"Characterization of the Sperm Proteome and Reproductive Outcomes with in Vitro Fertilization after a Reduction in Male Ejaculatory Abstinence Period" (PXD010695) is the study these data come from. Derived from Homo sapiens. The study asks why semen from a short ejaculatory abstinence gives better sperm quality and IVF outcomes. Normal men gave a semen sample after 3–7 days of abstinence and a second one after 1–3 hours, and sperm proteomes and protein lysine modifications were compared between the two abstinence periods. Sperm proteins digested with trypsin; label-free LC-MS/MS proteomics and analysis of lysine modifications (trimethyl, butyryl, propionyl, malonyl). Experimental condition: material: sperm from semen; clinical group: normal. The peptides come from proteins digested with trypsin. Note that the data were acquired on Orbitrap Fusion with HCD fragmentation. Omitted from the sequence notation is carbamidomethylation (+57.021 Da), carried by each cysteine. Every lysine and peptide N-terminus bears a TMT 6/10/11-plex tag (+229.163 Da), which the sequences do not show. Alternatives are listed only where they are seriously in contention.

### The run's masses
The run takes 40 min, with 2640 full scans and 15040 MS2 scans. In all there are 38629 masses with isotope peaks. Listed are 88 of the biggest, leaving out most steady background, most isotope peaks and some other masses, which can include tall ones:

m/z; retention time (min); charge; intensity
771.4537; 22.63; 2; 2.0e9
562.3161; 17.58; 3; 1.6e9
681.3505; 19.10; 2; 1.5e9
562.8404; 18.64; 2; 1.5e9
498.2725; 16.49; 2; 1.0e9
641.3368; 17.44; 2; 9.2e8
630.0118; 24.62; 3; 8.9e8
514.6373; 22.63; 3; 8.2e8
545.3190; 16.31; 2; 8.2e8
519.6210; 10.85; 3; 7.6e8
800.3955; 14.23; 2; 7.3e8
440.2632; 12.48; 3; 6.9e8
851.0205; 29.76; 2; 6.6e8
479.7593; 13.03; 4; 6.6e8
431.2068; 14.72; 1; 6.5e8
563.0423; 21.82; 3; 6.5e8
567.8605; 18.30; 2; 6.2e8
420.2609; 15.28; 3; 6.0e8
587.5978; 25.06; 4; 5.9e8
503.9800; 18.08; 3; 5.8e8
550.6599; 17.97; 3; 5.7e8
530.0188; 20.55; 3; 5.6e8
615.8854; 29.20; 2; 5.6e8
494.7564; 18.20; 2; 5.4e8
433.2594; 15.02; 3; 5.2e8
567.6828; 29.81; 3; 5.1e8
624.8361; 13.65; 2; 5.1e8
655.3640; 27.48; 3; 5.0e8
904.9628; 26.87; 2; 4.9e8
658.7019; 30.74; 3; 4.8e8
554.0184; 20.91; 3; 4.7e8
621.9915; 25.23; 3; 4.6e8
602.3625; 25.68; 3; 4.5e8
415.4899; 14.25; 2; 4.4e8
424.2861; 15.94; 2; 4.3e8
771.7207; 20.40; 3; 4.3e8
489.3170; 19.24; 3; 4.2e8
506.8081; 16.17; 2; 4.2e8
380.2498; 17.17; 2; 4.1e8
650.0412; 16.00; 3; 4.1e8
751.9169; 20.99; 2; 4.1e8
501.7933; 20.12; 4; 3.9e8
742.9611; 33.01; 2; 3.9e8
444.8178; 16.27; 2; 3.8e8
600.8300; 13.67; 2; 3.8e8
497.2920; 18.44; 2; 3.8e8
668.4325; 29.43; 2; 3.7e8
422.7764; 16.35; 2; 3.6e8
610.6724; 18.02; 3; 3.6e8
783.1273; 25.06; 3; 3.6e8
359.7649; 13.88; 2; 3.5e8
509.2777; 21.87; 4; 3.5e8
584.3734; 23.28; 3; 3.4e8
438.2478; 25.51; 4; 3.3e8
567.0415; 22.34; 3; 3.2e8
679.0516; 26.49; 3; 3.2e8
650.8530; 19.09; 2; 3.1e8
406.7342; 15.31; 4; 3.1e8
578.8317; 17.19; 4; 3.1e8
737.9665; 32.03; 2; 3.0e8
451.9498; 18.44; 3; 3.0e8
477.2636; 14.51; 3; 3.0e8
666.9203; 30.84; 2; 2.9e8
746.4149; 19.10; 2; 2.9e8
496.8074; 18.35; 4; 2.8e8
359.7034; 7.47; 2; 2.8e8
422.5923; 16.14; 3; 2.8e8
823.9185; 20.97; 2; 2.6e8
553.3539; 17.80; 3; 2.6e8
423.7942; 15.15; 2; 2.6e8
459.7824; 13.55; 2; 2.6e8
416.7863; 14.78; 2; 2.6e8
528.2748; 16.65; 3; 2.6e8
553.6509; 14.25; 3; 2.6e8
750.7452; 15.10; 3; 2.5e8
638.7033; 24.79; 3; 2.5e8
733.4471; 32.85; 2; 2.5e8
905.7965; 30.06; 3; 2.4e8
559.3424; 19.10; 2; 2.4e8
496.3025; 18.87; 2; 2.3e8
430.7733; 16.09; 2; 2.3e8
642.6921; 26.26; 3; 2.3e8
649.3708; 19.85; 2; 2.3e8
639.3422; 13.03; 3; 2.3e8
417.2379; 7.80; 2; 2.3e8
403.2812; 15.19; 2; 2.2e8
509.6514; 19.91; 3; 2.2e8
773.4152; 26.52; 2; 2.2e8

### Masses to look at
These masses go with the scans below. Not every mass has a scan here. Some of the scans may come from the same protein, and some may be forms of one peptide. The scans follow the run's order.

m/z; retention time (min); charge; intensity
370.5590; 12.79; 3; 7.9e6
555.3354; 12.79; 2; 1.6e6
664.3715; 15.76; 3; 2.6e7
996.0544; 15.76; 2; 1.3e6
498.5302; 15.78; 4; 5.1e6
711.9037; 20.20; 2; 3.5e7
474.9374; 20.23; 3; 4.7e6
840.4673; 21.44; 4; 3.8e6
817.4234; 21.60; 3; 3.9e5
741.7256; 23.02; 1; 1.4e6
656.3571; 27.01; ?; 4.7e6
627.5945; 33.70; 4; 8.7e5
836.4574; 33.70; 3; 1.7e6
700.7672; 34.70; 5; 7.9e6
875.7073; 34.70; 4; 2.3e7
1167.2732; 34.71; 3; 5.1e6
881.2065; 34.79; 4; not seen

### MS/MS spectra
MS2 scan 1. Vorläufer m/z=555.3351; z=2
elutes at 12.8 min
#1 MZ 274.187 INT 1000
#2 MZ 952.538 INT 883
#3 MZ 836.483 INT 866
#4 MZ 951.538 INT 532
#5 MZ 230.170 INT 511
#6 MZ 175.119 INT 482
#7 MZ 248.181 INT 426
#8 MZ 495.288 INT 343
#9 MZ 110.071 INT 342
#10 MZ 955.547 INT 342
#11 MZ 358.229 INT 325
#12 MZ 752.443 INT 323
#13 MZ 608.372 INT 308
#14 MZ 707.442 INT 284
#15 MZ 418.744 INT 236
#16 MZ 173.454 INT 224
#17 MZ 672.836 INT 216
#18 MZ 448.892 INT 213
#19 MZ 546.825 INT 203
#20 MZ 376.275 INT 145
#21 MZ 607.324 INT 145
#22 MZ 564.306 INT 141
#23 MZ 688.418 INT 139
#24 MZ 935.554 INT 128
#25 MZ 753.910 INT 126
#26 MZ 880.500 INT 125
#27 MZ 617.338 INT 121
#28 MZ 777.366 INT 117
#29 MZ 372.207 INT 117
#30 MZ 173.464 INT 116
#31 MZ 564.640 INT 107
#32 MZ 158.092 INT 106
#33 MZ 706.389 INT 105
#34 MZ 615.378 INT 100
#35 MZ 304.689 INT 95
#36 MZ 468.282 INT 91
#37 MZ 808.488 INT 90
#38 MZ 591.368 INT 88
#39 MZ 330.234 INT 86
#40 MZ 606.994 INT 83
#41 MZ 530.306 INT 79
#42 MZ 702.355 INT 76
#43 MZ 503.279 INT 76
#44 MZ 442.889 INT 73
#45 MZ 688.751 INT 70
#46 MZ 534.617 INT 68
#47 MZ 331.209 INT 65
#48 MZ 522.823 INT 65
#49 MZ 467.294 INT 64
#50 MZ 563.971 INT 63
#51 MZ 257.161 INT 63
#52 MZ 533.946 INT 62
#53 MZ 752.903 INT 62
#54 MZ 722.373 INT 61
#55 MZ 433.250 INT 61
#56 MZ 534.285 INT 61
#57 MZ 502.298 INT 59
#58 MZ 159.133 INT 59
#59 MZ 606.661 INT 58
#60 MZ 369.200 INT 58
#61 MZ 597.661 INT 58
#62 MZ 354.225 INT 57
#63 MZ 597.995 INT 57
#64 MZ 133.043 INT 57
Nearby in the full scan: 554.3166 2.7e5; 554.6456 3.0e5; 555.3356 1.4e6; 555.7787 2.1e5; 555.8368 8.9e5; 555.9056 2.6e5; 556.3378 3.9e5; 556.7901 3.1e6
Peak identities: imm(H) 110.071, y1-17 158.092, y1 175.119, cleaved tag 230.170, y2-17 257.161, y2 274.187, a1 330.234, b4^2 354.225, b1 358.229, b5^2 418.744, a2 467.294, b6^2 468.282, b2 495.288, y4 502.298, parent-17^2 546.825, b3 608.372, y5 615.378, b4 707.442, y6 752.443, a5 808.488, b5 836.483, b6 935.554
Proposed sequence: QHLVEVR - 99%
Source protein: Cytoplasmic dynein 1 heavy chain 1 (DYNC1H1, Q14204)

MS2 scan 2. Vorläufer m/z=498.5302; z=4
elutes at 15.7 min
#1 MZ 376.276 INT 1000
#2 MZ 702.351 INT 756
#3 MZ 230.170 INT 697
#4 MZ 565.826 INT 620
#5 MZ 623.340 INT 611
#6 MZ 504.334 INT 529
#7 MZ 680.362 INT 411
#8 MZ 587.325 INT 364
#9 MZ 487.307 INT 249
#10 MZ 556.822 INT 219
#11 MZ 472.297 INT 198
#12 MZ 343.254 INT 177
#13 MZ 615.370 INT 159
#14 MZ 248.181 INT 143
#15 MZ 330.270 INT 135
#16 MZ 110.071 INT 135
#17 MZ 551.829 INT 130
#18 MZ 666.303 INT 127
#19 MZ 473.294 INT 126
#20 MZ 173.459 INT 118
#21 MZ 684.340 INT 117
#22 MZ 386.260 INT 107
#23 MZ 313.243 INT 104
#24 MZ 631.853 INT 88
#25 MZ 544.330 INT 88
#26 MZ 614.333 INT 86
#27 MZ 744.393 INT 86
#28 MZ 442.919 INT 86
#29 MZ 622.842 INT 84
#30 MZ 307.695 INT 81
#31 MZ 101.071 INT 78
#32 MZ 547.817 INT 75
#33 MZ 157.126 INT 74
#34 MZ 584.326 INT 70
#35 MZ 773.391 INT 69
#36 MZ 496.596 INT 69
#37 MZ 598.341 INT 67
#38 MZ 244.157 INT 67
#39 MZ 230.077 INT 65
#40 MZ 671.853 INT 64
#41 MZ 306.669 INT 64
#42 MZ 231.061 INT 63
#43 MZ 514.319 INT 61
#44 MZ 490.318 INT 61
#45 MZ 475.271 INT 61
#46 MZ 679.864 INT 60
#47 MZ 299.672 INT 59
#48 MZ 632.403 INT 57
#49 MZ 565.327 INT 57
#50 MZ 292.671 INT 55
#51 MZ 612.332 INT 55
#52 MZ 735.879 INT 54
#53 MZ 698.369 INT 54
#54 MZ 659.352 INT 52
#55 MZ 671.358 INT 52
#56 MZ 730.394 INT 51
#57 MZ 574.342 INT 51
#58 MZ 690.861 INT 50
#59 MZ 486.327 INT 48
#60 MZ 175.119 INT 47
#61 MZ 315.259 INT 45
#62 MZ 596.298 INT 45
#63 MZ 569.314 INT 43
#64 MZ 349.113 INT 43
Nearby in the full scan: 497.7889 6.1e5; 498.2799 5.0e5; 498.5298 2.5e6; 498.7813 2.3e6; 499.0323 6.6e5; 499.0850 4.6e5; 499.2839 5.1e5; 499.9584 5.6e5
Peak identities: imm(Q) 101.071, internal DN 230.077, cleaved tag 230.170, internal DD 231.061, y2-17^2 244.157, a1 315.259, b1 343.254, y1 376.276, b2 472.297, internal KD 473.294, y2-18 486.327, y2-17 487.307, y2 504.334, internal DAK 544.330, b6-18^2 556.822, b6^2 565.826, b3-18 569.314, b3 587.325, b7-18^2 614.333, y3-17 615.370, b7^2 623.340, internal DDAK 659.352, b8-18^2 671.358, b8-17^2 671.853, b8^2 680.362, b4-18 684.340, b4 702.351, b9-17^2 735.879, b9^2 744.393, b5 773.391
Proposed sequence: LEDDAKDNQQK - 99%
Source protein: Cytoplasmic dynein 1 heavy chain 1 (DYNC1H1, Q14204)

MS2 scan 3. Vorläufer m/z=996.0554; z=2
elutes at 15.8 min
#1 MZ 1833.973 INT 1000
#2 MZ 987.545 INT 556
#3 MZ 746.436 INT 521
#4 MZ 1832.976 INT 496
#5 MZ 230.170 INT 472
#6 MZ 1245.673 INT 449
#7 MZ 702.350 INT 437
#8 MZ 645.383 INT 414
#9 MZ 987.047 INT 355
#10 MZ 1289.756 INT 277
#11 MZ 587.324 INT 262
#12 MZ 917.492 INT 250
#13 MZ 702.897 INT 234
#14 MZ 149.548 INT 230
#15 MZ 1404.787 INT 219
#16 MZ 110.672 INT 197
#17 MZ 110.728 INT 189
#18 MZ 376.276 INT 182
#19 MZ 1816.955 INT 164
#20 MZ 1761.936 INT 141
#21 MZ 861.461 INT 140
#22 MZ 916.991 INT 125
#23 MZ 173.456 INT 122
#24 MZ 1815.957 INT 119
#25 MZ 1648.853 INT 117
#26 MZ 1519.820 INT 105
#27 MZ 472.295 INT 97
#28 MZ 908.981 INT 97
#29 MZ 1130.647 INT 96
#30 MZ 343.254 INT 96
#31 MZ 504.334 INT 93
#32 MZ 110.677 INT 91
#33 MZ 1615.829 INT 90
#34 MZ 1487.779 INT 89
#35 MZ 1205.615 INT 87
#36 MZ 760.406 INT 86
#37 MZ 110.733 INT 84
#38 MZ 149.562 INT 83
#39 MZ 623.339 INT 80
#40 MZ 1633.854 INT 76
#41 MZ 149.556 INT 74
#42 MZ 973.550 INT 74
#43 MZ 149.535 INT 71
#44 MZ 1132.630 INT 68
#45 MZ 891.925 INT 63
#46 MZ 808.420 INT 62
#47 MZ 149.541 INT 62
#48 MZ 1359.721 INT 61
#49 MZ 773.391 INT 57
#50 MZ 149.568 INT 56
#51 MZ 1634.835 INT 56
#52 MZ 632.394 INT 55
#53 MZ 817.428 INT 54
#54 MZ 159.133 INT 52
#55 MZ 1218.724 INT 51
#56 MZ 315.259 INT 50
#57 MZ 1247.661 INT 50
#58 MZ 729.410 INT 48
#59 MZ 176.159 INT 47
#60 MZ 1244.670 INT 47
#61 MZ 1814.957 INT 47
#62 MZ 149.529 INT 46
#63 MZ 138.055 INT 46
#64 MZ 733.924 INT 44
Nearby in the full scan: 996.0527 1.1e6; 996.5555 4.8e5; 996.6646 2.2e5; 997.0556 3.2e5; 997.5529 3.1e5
The same neutral mass as scan 2, at another charge and at about the same time. Shared peaks include that scan's b1, b2, b3, b4, b5, b7^2, y1 and y2.
Peak identities: cleaved tag 230.170, a1 315.259, b1 343.254, y1 376.276, b2 472.295, y2 504.334, b3 587.324, b7^2 623.339, y3 632.394, y7^2 645.383, b4 702.350, y8^2 702.897, y4-17 729.410, y4 746.436, y9^2 760.406, b5 773.391, b10^2 808.420, y5 861.461, parent-18^2 987.047, parent-17^2 987.545, b6 1130.647, y6 1218.724, b7 1245.673, y7 1289.756, b8 1359.721, y8 1404.787, b9 1487.779, y9 1519.820, b10 1615.829, y10 1648.853
Proposed sequence: LEDDAKDNQQK - 99%
Source protein: Cytoplasmic dynein 1 heavy chain 1 (DYNC1H1, Q14204)

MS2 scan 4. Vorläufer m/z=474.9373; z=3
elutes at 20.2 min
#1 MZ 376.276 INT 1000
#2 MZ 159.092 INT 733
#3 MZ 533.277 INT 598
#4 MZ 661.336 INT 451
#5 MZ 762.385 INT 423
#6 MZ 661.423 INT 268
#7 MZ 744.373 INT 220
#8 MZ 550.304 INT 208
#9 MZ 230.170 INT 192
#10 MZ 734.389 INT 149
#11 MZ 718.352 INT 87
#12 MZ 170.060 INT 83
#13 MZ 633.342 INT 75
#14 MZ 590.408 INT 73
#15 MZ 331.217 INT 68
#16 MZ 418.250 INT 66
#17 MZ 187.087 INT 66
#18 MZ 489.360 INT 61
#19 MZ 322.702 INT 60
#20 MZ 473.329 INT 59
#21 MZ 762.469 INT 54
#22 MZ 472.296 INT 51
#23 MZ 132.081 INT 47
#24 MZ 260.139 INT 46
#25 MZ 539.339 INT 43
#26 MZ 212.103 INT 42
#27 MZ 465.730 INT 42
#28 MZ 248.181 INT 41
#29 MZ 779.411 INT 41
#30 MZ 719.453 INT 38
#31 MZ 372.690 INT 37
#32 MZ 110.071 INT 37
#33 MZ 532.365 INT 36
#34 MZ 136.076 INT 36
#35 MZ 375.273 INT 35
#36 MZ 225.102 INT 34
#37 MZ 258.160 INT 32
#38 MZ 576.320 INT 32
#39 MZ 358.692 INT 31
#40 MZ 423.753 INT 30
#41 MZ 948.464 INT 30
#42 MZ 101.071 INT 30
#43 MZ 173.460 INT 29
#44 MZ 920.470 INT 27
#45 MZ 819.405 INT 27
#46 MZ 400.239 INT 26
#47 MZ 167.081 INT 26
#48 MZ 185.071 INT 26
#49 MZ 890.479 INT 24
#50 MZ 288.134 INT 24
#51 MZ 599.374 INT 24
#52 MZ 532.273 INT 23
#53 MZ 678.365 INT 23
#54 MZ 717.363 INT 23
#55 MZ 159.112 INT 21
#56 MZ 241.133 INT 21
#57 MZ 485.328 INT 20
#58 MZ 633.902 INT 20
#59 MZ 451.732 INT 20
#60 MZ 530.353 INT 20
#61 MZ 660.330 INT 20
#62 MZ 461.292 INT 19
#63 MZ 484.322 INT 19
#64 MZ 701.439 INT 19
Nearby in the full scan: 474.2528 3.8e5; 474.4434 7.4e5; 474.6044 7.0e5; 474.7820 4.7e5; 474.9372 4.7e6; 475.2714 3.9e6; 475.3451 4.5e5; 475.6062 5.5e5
Peak identities: imm(Q) 101.071, imm(W) 159.092, cleaved tag 230.170, internal TW-28 260.139, internal TW 288.134, y3-17^2 322.702, b1 331.217, y1 376.276, b2-18 400.239, b2 418.250, b3 533.277, a4 633.342, b4 661.336, y3 661.423, a5 734.389, b5-18 744.373, b5 762.385, y4 762.469, a6 920.470, b6 948.464
Proposed sequence: TSDQTWVK - 99%
Source protein: Cytoplasmic dynein 1 heavy chain 1 (DYNC1H1, Q14204)

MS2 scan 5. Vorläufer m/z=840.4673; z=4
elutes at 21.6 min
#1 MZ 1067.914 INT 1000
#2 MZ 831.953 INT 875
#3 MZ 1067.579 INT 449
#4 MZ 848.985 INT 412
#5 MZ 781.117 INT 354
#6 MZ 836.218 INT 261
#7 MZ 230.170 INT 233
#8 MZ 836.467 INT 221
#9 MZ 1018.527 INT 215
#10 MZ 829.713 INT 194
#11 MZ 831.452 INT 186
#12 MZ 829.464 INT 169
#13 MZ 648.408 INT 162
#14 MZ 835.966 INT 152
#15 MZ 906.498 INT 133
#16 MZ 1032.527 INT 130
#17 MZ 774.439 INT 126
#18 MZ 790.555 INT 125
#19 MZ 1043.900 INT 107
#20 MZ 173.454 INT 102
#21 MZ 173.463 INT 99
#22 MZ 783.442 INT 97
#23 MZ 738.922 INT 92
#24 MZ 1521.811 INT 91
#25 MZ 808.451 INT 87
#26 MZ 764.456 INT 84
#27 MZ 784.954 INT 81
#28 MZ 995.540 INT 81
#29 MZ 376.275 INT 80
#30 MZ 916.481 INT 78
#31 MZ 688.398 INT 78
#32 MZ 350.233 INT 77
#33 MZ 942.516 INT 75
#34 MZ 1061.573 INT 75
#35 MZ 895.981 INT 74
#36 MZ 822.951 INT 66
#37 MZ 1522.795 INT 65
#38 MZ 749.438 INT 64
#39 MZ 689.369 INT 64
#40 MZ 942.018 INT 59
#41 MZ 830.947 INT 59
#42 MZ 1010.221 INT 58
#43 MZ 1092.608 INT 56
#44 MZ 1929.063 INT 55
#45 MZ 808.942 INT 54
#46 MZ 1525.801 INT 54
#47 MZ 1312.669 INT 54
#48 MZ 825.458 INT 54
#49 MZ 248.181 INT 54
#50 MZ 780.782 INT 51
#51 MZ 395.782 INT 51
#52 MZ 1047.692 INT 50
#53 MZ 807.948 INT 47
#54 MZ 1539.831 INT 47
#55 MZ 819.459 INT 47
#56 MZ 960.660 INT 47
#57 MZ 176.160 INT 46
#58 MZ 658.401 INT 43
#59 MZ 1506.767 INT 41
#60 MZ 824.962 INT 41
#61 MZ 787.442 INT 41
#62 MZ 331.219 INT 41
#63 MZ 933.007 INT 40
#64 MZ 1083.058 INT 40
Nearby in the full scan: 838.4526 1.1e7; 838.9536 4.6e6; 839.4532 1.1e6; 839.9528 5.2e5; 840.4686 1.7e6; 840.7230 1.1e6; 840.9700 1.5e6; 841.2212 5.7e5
Peak identities: cleaved tag 230.170, b1 331.219, y1 376.275, y3^2 395.782, y8^2 648.408, b8^2 688.398, b4 689.369, b9^2 738.922, y10^2 749.438, b10^2 774.439, y16^3 781.117, y11^2 784.954, y3 790.555, y17^3 819.459, b11-18^2 822.951, b11^2 831.953, parent-18^4 835.966, parent-17^4 836.218, parent-17^4 13C 836.467, y12^2 848.985, b12^2 895.981, y13^2 906.498, y14-18^2 933.007, y14^2 942.018, y14^2 13C 942.516, y5 960.660, y22^3 1010.221, b7 1018.527, b15^2 1032.527, y6 1047.692, b16^2 1083.058
Proposed sequence: TTQETIDKTAN[Deamidated]QASDTFSGIGKK - 98%
Source protein: Adipogenesis regulatory factor (ADIRF, Q15847)

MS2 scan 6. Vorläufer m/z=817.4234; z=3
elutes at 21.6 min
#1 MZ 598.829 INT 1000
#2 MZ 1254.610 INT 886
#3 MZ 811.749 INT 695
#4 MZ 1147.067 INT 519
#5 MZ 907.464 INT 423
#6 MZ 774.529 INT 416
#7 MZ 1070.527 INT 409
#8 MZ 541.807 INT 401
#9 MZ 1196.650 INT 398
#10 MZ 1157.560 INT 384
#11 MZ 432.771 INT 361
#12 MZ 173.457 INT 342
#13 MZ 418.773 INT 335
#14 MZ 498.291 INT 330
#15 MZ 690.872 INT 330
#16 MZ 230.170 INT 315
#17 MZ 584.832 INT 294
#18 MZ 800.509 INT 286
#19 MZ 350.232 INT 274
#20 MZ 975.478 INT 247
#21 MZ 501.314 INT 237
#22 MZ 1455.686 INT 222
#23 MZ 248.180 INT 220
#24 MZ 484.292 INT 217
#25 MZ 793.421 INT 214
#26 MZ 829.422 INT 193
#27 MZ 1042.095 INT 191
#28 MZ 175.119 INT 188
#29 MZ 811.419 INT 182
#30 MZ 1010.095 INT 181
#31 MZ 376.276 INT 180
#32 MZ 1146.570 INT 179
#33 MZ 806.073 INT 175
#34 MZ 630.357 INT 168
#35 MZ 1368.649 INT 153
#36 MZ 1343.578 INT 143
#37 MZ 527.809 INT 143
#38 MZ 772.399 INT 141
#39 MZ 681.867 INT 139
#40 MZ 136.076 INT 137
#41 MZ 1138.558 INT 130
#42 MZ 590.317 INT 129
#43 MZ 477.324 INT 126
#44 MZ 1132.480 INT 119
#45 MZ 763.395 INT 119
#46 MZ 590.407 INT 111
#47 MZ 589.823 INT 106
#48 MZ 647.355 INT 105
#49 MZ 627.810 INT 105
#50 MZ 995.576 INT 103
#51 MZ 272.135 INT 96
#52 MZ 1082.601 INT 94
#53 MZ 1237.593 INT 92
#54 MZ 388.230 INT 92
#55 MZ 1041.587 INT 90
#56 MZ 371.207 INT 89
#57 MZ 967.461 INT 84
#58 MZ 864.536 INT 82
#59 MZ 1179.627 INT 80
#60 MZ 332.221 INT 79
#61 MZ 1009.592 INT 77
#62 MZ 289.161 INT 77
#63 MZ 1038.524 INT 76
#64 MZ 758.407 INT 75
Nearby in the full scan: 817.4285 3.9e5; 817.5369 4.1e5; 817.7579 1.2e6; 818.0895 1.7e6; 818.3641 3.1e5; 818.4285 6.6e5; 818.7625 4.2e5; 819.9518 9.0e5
Peak identities: imm(Y) 136.076, y1 175.119, cleaved tag 230.170, y2-17 272.135, y2 289.161, y3-17 371.207, y3 388.230, b3^2 432.771, y4-17 484.292, b4^2 498.291, y4 501.314, b5^2 541.807, b6-18^2 589.823, b6-17^2 590.317, b6^2 598.829, y10^2 627.810, y5 630.357, b7^2 647.355, b8-18^2 681.867, b8^2 690.872, b9-18^2 763.395, b9^2 772.399, y6 793.421, parent-18^3 811.419, parent-17^3 811.749, b10^2 829.422, b3 864.536, y7 907.464, b12^2 975.478, b4 995.576, y8 1070.527, b5 1082.601, y9 1157.560, b6-17 1179.627, b6 1196.650, y10-17 1237.593, y10 1254.610, y11 1368.649, y12 1455.686
Proposed sequence: KNYMSNPSYNYEIVNR - 99%
Source protein: Cytoplasmic dynein 1 heavy chain 1 (DYNC1H1, Q14204)

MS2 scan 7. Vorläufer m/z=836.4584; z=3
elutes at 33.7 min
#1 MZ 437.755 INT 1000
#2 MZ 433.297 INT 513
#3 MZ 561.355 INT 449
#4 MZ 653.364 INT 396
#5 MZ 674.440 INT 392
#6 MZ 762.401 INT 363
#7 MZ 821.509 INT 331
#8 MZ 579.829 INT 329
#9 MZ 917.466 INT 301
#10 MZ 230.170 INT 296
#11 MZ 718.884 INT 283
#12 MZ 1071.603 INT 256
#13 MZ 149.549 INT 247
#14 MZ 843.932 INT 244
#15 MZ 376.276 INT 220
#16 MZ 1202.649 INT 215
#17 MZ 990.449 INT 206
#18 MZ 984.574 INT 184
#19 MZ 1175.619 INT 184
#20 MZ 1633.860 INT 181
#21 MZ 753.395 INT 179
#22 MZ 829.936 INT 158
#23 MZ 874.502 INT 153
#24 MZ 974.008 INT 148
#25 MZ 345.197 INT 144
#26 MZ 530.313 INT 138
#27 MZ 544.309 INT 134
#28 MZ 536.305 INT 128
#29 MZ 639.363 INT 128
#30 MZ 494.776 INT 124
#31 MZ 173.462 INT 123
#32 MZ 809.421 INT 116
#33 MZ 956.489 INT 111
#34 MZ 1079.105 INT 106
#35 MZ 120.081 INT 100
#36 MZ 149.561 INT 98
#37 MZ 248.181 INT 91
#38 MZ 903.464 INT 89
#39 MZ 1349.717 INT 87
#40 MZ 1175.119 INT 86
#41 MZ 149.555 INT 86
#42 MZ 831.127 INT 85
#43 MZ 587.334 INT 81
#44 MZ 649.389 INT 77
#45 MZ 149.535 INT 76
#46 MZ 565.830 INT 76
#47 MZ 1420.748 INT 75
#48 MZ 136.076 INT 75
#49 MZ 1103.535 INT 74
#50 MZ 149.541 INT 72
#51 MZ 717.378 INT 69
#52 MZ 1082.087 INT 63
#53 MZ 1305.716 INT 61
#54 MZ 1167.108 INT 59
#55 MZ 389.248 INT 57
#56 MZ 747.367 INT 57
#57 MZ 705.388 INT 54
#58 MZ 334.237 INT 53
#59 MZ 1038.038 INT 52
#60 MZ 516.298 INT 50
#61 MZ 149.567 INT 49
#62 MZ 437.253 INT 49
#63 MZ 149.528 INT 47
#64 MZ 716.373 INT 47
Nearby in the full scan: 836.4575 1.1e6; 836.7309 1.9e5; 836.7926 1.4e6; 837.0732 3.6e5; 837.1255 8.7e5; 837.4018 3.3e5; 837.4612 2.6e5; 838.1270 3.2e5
Peak identities: imm(F) 120.081, imm(Y) 136.076, cleaved tag 230.170, b1 345.197, y1 376.276, y2 433.297, b4^2 437.755, b5^2 494.776, internal GKN[Deamidated] 530.313, y7^2 536.305, b6^2 544.309, y3 561.355, b7^2 579.829, internal KN[Deamidated]N 587.334, b8^2 653.364, y4 674.440, b9^2 718.884, b10-18^2 753.395, b10^2 762.401, y5 821.509, b11^2 843.932, b4 874.502, b12^2 917.466, b13^2 974.008, y6 984.574, b14^2 1038.038, y7 1071.603, y15^2 1082.087, y8 1202.649, b8 1305.716, y9 1349.717, y10 1420.748, y12 1633.860
Proposed sequence: DGKN[Deamidated]NVAFMSYFLQGK - 99%
Source protein: Coatomer subunit beta' (COPB2, P35606)

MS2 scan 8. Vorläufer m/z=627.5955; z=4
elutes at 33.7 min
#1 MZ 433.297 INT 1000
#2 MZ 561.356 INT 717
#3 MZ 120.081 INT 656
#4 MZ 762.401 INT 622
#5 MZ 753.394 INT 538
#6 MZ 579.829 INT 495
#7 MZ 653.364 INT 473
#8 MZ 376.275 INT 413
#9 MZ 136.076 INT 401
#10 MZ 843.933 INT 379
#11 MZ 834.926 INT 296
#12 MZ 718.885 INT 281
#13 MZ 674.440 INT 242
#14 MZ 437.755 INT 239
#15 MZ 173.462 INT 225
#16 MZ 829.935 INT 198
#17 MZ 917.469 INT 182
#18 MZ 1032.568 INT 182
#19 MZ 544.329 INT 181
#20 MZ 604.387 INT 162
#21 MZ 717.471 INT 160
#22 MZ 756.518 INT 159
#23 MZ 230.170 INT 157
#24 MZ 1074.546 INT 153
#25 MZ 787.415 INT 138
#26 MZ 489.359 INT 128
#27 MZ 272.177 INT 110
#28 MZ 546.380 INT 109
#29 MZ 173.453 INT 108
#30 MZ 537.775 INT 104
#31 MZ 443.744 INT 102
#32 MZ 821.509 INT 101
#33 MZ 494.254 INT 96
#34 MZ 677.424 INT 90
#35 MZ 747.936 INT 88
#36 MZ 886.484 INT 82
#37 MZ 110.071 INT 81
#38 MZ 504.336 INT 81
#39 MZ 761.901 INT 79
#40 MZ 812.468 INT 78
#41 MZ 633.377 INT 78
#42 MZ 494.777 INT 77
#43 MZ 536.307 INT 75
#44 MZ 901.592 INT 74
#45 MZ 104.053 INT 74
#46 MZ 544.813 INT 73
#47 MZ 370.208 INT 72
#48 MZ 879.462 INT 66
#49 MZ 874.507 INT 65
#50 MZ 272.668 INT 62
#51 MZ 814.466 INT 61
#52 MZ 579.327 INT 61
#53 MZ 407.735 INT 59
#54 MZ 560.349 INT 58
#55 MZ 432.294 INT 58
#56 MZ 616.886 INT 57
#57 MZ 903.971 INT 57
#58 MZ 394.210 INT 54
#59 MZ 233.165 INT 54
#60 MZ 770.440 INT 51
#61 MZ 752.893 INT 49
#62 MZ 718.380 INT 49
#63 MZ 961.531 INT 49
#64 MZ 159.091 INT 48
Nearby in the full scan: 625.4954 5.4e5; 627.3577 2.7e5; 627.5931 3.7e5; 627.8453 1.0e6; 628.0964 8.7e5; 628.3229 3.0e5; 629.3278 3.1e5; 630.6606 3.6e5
Same neutral mass as scan 7, in a different charge state and at about the same time. Recurring here: that scan's b11^2, b12^2, y1, y2, y3, y4, y5 and y7^2.
Peak identities: imm(M) 104.053, imm(F) 120.081, imm(Y) 136.076, cleaved tag 230.170, y3-17^2 272.668, y1 376.275, y2 433.297, b4^2 437.755, b5^2 494.777, y7^2 536.307, y3-17 544.329, y3 561.356, b7^2 579.829, b8^2 653.364, y4 674.440, b9^2 718.885, b10-18^2 753.394, b10^2 762.401, y5 821.509, b11-18^2 834.926, b11^2 843.933, b4 874.507, b12^2 917.469
Proposed sequence: DGKN[Deamidated]NVAFMSYFLQGK - 95%
Source protein: Coatomer subunit beta' (COPB2, P35606)

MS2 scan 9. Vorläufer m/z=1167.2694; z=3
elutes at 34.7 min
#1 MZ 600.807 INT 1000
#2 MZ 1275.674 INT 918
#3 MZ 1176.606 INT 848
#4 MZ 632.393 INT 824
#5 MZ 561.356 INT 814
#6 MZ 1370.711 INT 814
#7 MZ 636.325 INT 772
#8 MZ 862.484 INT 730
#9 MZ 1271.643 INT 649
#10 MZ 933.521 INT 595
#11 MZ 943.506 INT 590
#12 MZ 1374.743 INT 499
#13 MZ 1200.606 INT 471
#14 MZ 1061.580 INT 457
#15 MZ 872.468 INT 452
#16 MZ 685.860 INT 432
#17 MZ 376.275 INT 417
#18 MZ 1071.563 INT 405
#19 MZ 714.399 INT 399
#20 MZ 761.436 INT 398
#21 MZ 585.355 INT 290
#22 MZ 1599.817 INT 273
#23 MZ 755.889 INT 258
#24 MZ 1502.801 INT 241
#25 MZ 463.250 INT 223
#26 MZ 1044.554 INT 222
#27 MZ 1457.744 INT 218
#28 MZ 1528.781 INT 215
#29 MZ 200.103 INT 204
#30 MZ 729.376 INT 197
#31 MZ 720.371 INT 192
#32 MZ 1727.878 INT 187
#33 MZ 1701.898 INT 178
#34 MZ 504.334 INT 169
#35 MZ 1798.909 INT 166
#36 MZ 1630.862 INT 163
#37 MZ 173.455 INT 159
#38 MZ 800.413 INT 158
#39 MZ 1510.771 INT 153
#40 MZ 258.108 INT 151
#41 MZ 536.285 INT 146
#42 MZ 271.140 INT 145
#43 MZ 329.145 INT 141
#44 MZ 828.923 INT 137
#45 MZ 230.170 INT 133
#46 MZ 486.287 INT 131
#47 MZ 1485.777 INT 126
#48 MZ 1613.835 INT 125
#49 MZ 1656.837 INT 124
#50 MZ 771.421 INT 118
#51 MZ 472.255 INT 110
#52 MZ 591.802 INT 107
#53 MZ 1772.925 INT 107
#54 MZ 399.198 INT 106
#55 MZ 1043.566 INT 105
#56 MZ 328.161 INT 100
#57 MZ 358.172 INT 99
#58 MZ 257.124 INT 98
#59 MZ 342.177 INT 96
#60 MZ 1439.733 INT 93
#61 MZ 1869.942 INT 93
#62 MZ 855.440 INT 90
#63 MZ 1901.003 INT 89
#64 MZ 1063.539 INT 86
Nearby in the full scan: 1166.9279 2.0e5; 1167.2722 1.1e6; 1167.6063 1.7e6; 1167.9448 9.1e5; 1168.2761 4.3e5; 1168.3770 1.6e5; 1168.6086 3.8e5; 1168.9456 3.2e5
Peak identities: internal AQ 200.103, cleaved tag 230.170, internal QQ 257.124, internal QE 258.108, internal AAQ 271.140, internal AQQ 328.161, internal AQE 329.145, internal AAAQ 342.177, internal GTAQ 358.172, y1 376.275, internal AAQQ 399.198, b2 486.287, y2 504.334, y3 561.356, b3 585.355, y4 632.393, b4 714.399, y5 761.436, b5 771.421, b6-17 855.440, y6 862.484, b6 872.468, y7 933.521, b7 943.506, y8-18 1043.566, y8-17 1044.554, y8 1061.580, b8 1071.563, y9 1176.606, b9 1200.606, b10 1271.643, y10 1275.674, b11 1370.711, y11 1374.743, b12-18 1439.733, b12 1457.744, y12-17 1485.777, y12 1502.801, b13-18 1510.771, b13 1528.781, b14 1599.817, y13-17 1613.835, y13 1630.862, b15 1656.837, y14 1701.898, b16 1727.878, y15 1772.925, b17 1798.909, b18 1869.942, y17 1901.003
Proposed sequence: QQVEGTAQEAVSAAGAAAQQVVDQATEAGQK - 99%
Source protein: Adipogenesis regulatory factor (ADIRF, Q15847)

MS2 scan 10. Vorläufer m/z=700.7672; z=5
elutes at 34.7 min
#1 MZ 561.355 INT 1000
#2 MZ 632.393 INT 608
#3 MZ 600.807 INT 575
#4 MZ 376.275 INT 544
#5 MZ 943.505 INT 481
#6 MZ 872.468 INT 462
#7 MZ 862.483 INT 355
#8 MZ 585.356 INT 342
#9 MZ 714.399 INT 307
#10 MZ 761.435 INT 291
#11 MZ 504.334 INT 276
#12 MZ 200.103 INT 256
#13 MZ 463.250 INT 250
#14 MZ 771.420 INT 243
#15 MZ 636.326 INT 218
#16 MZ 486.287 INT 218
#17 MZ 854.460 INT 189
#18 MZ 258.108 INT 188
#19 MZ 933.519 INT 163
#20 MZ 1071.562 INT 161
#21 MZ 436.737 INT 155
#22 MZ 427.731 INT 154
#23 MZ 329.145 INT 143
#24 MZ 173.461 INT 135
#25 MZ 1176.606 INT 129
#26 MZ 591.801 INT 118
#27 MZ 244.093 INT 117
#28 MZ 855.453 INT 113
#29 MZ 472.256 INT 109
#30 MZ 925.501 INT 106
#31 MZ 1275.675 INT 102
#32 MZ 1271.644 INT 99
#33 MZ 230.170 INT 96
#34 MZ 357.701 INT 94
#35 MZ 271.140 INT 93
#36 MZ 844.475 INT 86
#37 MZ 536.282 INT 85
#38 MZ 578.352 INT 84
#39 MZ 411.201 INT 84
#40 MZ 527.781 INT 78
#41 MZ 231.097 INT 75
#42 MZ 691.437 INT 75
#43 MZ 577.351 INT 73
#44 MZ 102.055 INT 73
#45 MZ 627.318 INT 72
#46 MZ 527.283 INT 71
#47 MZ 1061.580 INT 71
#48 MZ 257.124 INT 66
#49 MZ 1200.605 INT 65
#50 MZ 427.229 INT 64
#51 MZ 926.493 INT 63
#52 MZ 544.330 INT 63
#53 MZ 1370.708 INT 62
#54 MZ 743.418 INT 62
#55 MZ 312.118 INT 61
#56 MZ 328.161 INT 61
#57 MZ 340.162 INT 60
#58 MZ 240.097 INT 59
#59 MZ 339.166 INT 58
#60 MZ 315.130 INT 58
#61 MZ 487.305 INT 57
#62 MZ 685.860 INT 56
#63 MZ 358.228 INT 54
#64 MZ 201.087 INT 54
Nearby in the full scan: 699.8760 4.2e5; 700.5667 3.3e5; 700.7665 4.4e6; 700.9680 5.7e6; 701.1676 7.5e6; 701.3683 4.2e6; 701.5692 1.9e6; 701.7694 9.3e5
The same neutral mass as scan 9, at another charge and at about the same time. The peaks in common include that scan's y3, y4, y5, y6, y7, y8, y9 and y10.
Peak identities: imm(E) 102.055, internal AQ 200.103, internal EA 201.087, cleaved tag 230.170, internal TE 231.097, internal QE-18 240.097, internal DQ 244.093, internal QQ 257.124, internal QE 258.108, internal AAQ 271.140, internal DQA 315.130, internal AQQ 328.161, internal AQE 329.145, b1 358.228, y1 376.275, internal AQQV 427.229, b2 486.287, y2-17 487.305, y2 504.334, y3-17 544.330, y3 561.355, b3 585.356, y4 632.393, b4 714.399, y5-18 743.418, y5 761.435, b5 771.420, y6-18 844.475, b6-18 854.460, y6 862.483, b6 872.468, b7-18 925.501, y7 933.519, b7 943.505, y8 1061.580, b8 1071.562, y9 1176.606, b9 1200.605, b10 1271.644, y10 1275.675, b11 1370.708
Proposed sequence: QQVEGTAQEAVSAAGAAAQQVVDQATEAGQK - 99%
Source protein: Adipogenesis regulatory factor (ADIRF, Q15847)

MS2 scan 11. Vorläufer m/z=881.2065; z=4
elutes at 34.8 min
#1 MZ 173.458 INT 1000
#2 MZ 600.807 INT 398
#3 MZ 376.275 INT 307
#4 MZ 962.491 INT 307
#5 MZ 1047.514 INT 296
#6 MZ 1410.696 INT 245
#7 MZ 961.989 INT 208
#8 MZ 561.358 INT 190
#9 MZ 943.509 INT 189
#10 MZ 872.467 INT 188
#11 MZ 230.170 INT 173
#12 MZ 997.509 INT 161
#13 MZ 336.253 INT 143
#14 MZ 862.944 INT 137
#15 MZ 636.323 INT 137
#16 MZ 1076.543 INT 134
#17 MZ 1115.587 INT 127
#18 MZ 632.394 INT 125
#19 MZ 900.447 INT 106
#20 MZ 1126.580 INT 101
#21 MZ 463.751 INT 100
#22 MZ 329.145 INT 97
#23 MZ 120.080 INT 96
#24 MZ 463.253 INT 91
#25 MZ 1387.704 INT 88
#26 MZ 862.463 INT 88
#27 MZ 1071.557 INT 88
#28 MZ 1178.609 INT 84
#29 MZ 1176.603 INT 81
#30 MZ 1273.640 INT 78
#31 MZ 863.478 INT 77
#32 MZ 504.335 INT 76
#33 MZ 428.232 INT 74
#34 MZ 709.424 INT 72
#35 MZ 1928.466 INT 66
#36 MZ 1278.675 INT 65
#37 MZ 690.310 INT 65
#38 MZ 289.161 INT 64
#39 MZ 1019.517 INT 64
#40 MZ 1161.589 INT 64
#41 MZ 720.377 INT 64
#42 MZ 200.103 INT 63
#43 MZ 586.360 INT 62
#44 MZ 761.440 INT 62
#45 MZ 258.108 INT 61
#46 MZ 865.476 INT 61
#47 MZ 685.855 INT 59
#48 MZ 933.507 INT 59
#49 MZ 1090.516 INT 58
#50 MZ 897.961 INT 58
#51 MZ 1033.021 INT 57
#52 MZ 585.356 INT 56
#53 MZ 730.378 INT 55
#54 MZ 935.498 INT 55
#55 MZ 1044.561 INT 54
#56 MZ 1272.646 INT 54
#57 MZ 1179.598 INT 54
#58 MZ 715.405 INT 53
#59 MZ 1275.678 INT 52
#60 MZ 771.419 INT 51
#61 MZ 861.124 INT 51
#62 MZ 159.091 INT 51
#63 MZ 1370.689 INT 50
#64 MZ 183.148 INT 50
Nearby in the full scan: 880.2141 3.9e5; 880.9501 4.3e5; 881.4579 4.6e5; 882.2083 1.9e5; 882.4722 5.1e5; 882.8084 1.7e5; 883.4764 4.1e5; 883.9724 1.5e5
Peak identities: -
Proposed sequence: no reliable match

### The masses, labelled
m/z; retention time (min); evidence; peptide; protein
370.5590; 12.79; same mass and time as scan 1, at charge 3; QHLVEVR; DYNC1H1
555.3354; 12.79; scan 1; QHLVEVR; DYNC1H1
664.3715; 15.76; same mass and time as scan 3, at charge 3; LEDDAKDNQQK; DYNC1H1
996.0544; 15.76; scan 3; LEDDAKDNQQK; DYNC1H1
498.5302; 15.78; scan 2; LEDDAKDNQQK; DYNC1H1
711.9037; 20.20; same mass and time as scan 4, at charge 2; TSDQTWVK; DYNC1H1
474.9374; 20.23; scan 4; TSDQTWVK; DYNC1H1
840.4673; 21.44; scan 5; TTQETIDKTAN[Deamidated]QASDTFSGIGKK; ADIRF
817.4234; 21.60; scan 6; KNYMSNPSYNYEIVNR; DYNC1H1
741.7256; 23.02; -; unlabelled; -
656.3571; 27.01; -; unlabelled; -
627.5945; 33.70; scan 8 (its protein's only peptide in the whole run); DGKN[Deamidated]NVAFMSYFLQGK; COPB2 (rests on one peptide)
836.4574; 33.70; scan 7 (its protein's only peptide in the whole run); DGKN[Deamidated]NVAFMSYFLQGK; COPB2 (rests on one peptide)
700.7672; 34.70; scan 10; QQVEGTAQEAVSAAGAAAQQVVDQATEAGQK; ADIRF
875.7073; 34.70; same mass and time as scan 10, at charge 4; QQVEGTAQEAVSAAGAAAQQVVDQATEAGQK; ADIRF
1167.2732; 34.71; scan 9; QQVEGTAQEAVSAAGAAAQQVVDQATEAGQK; ADIRF
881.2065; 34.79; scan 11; unlabelled; -

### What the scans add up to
- Scans 1, 2, 3, 4 and 6: 4 peptides of Cytoplasmic dynein 1 heavy chain 1 (DYNC1H1, Q14204). These scans cover residues 2695-2702, 3302-3308, 3369-3384 and 3419-3429 of its 4646 residues.
- Scans 5, 9 and 10: 2 peptides of Adipogenesis regulatory factor (ADIRF, Q15847). These scans cover residues 11-41 and 49-71 of its 76 residues.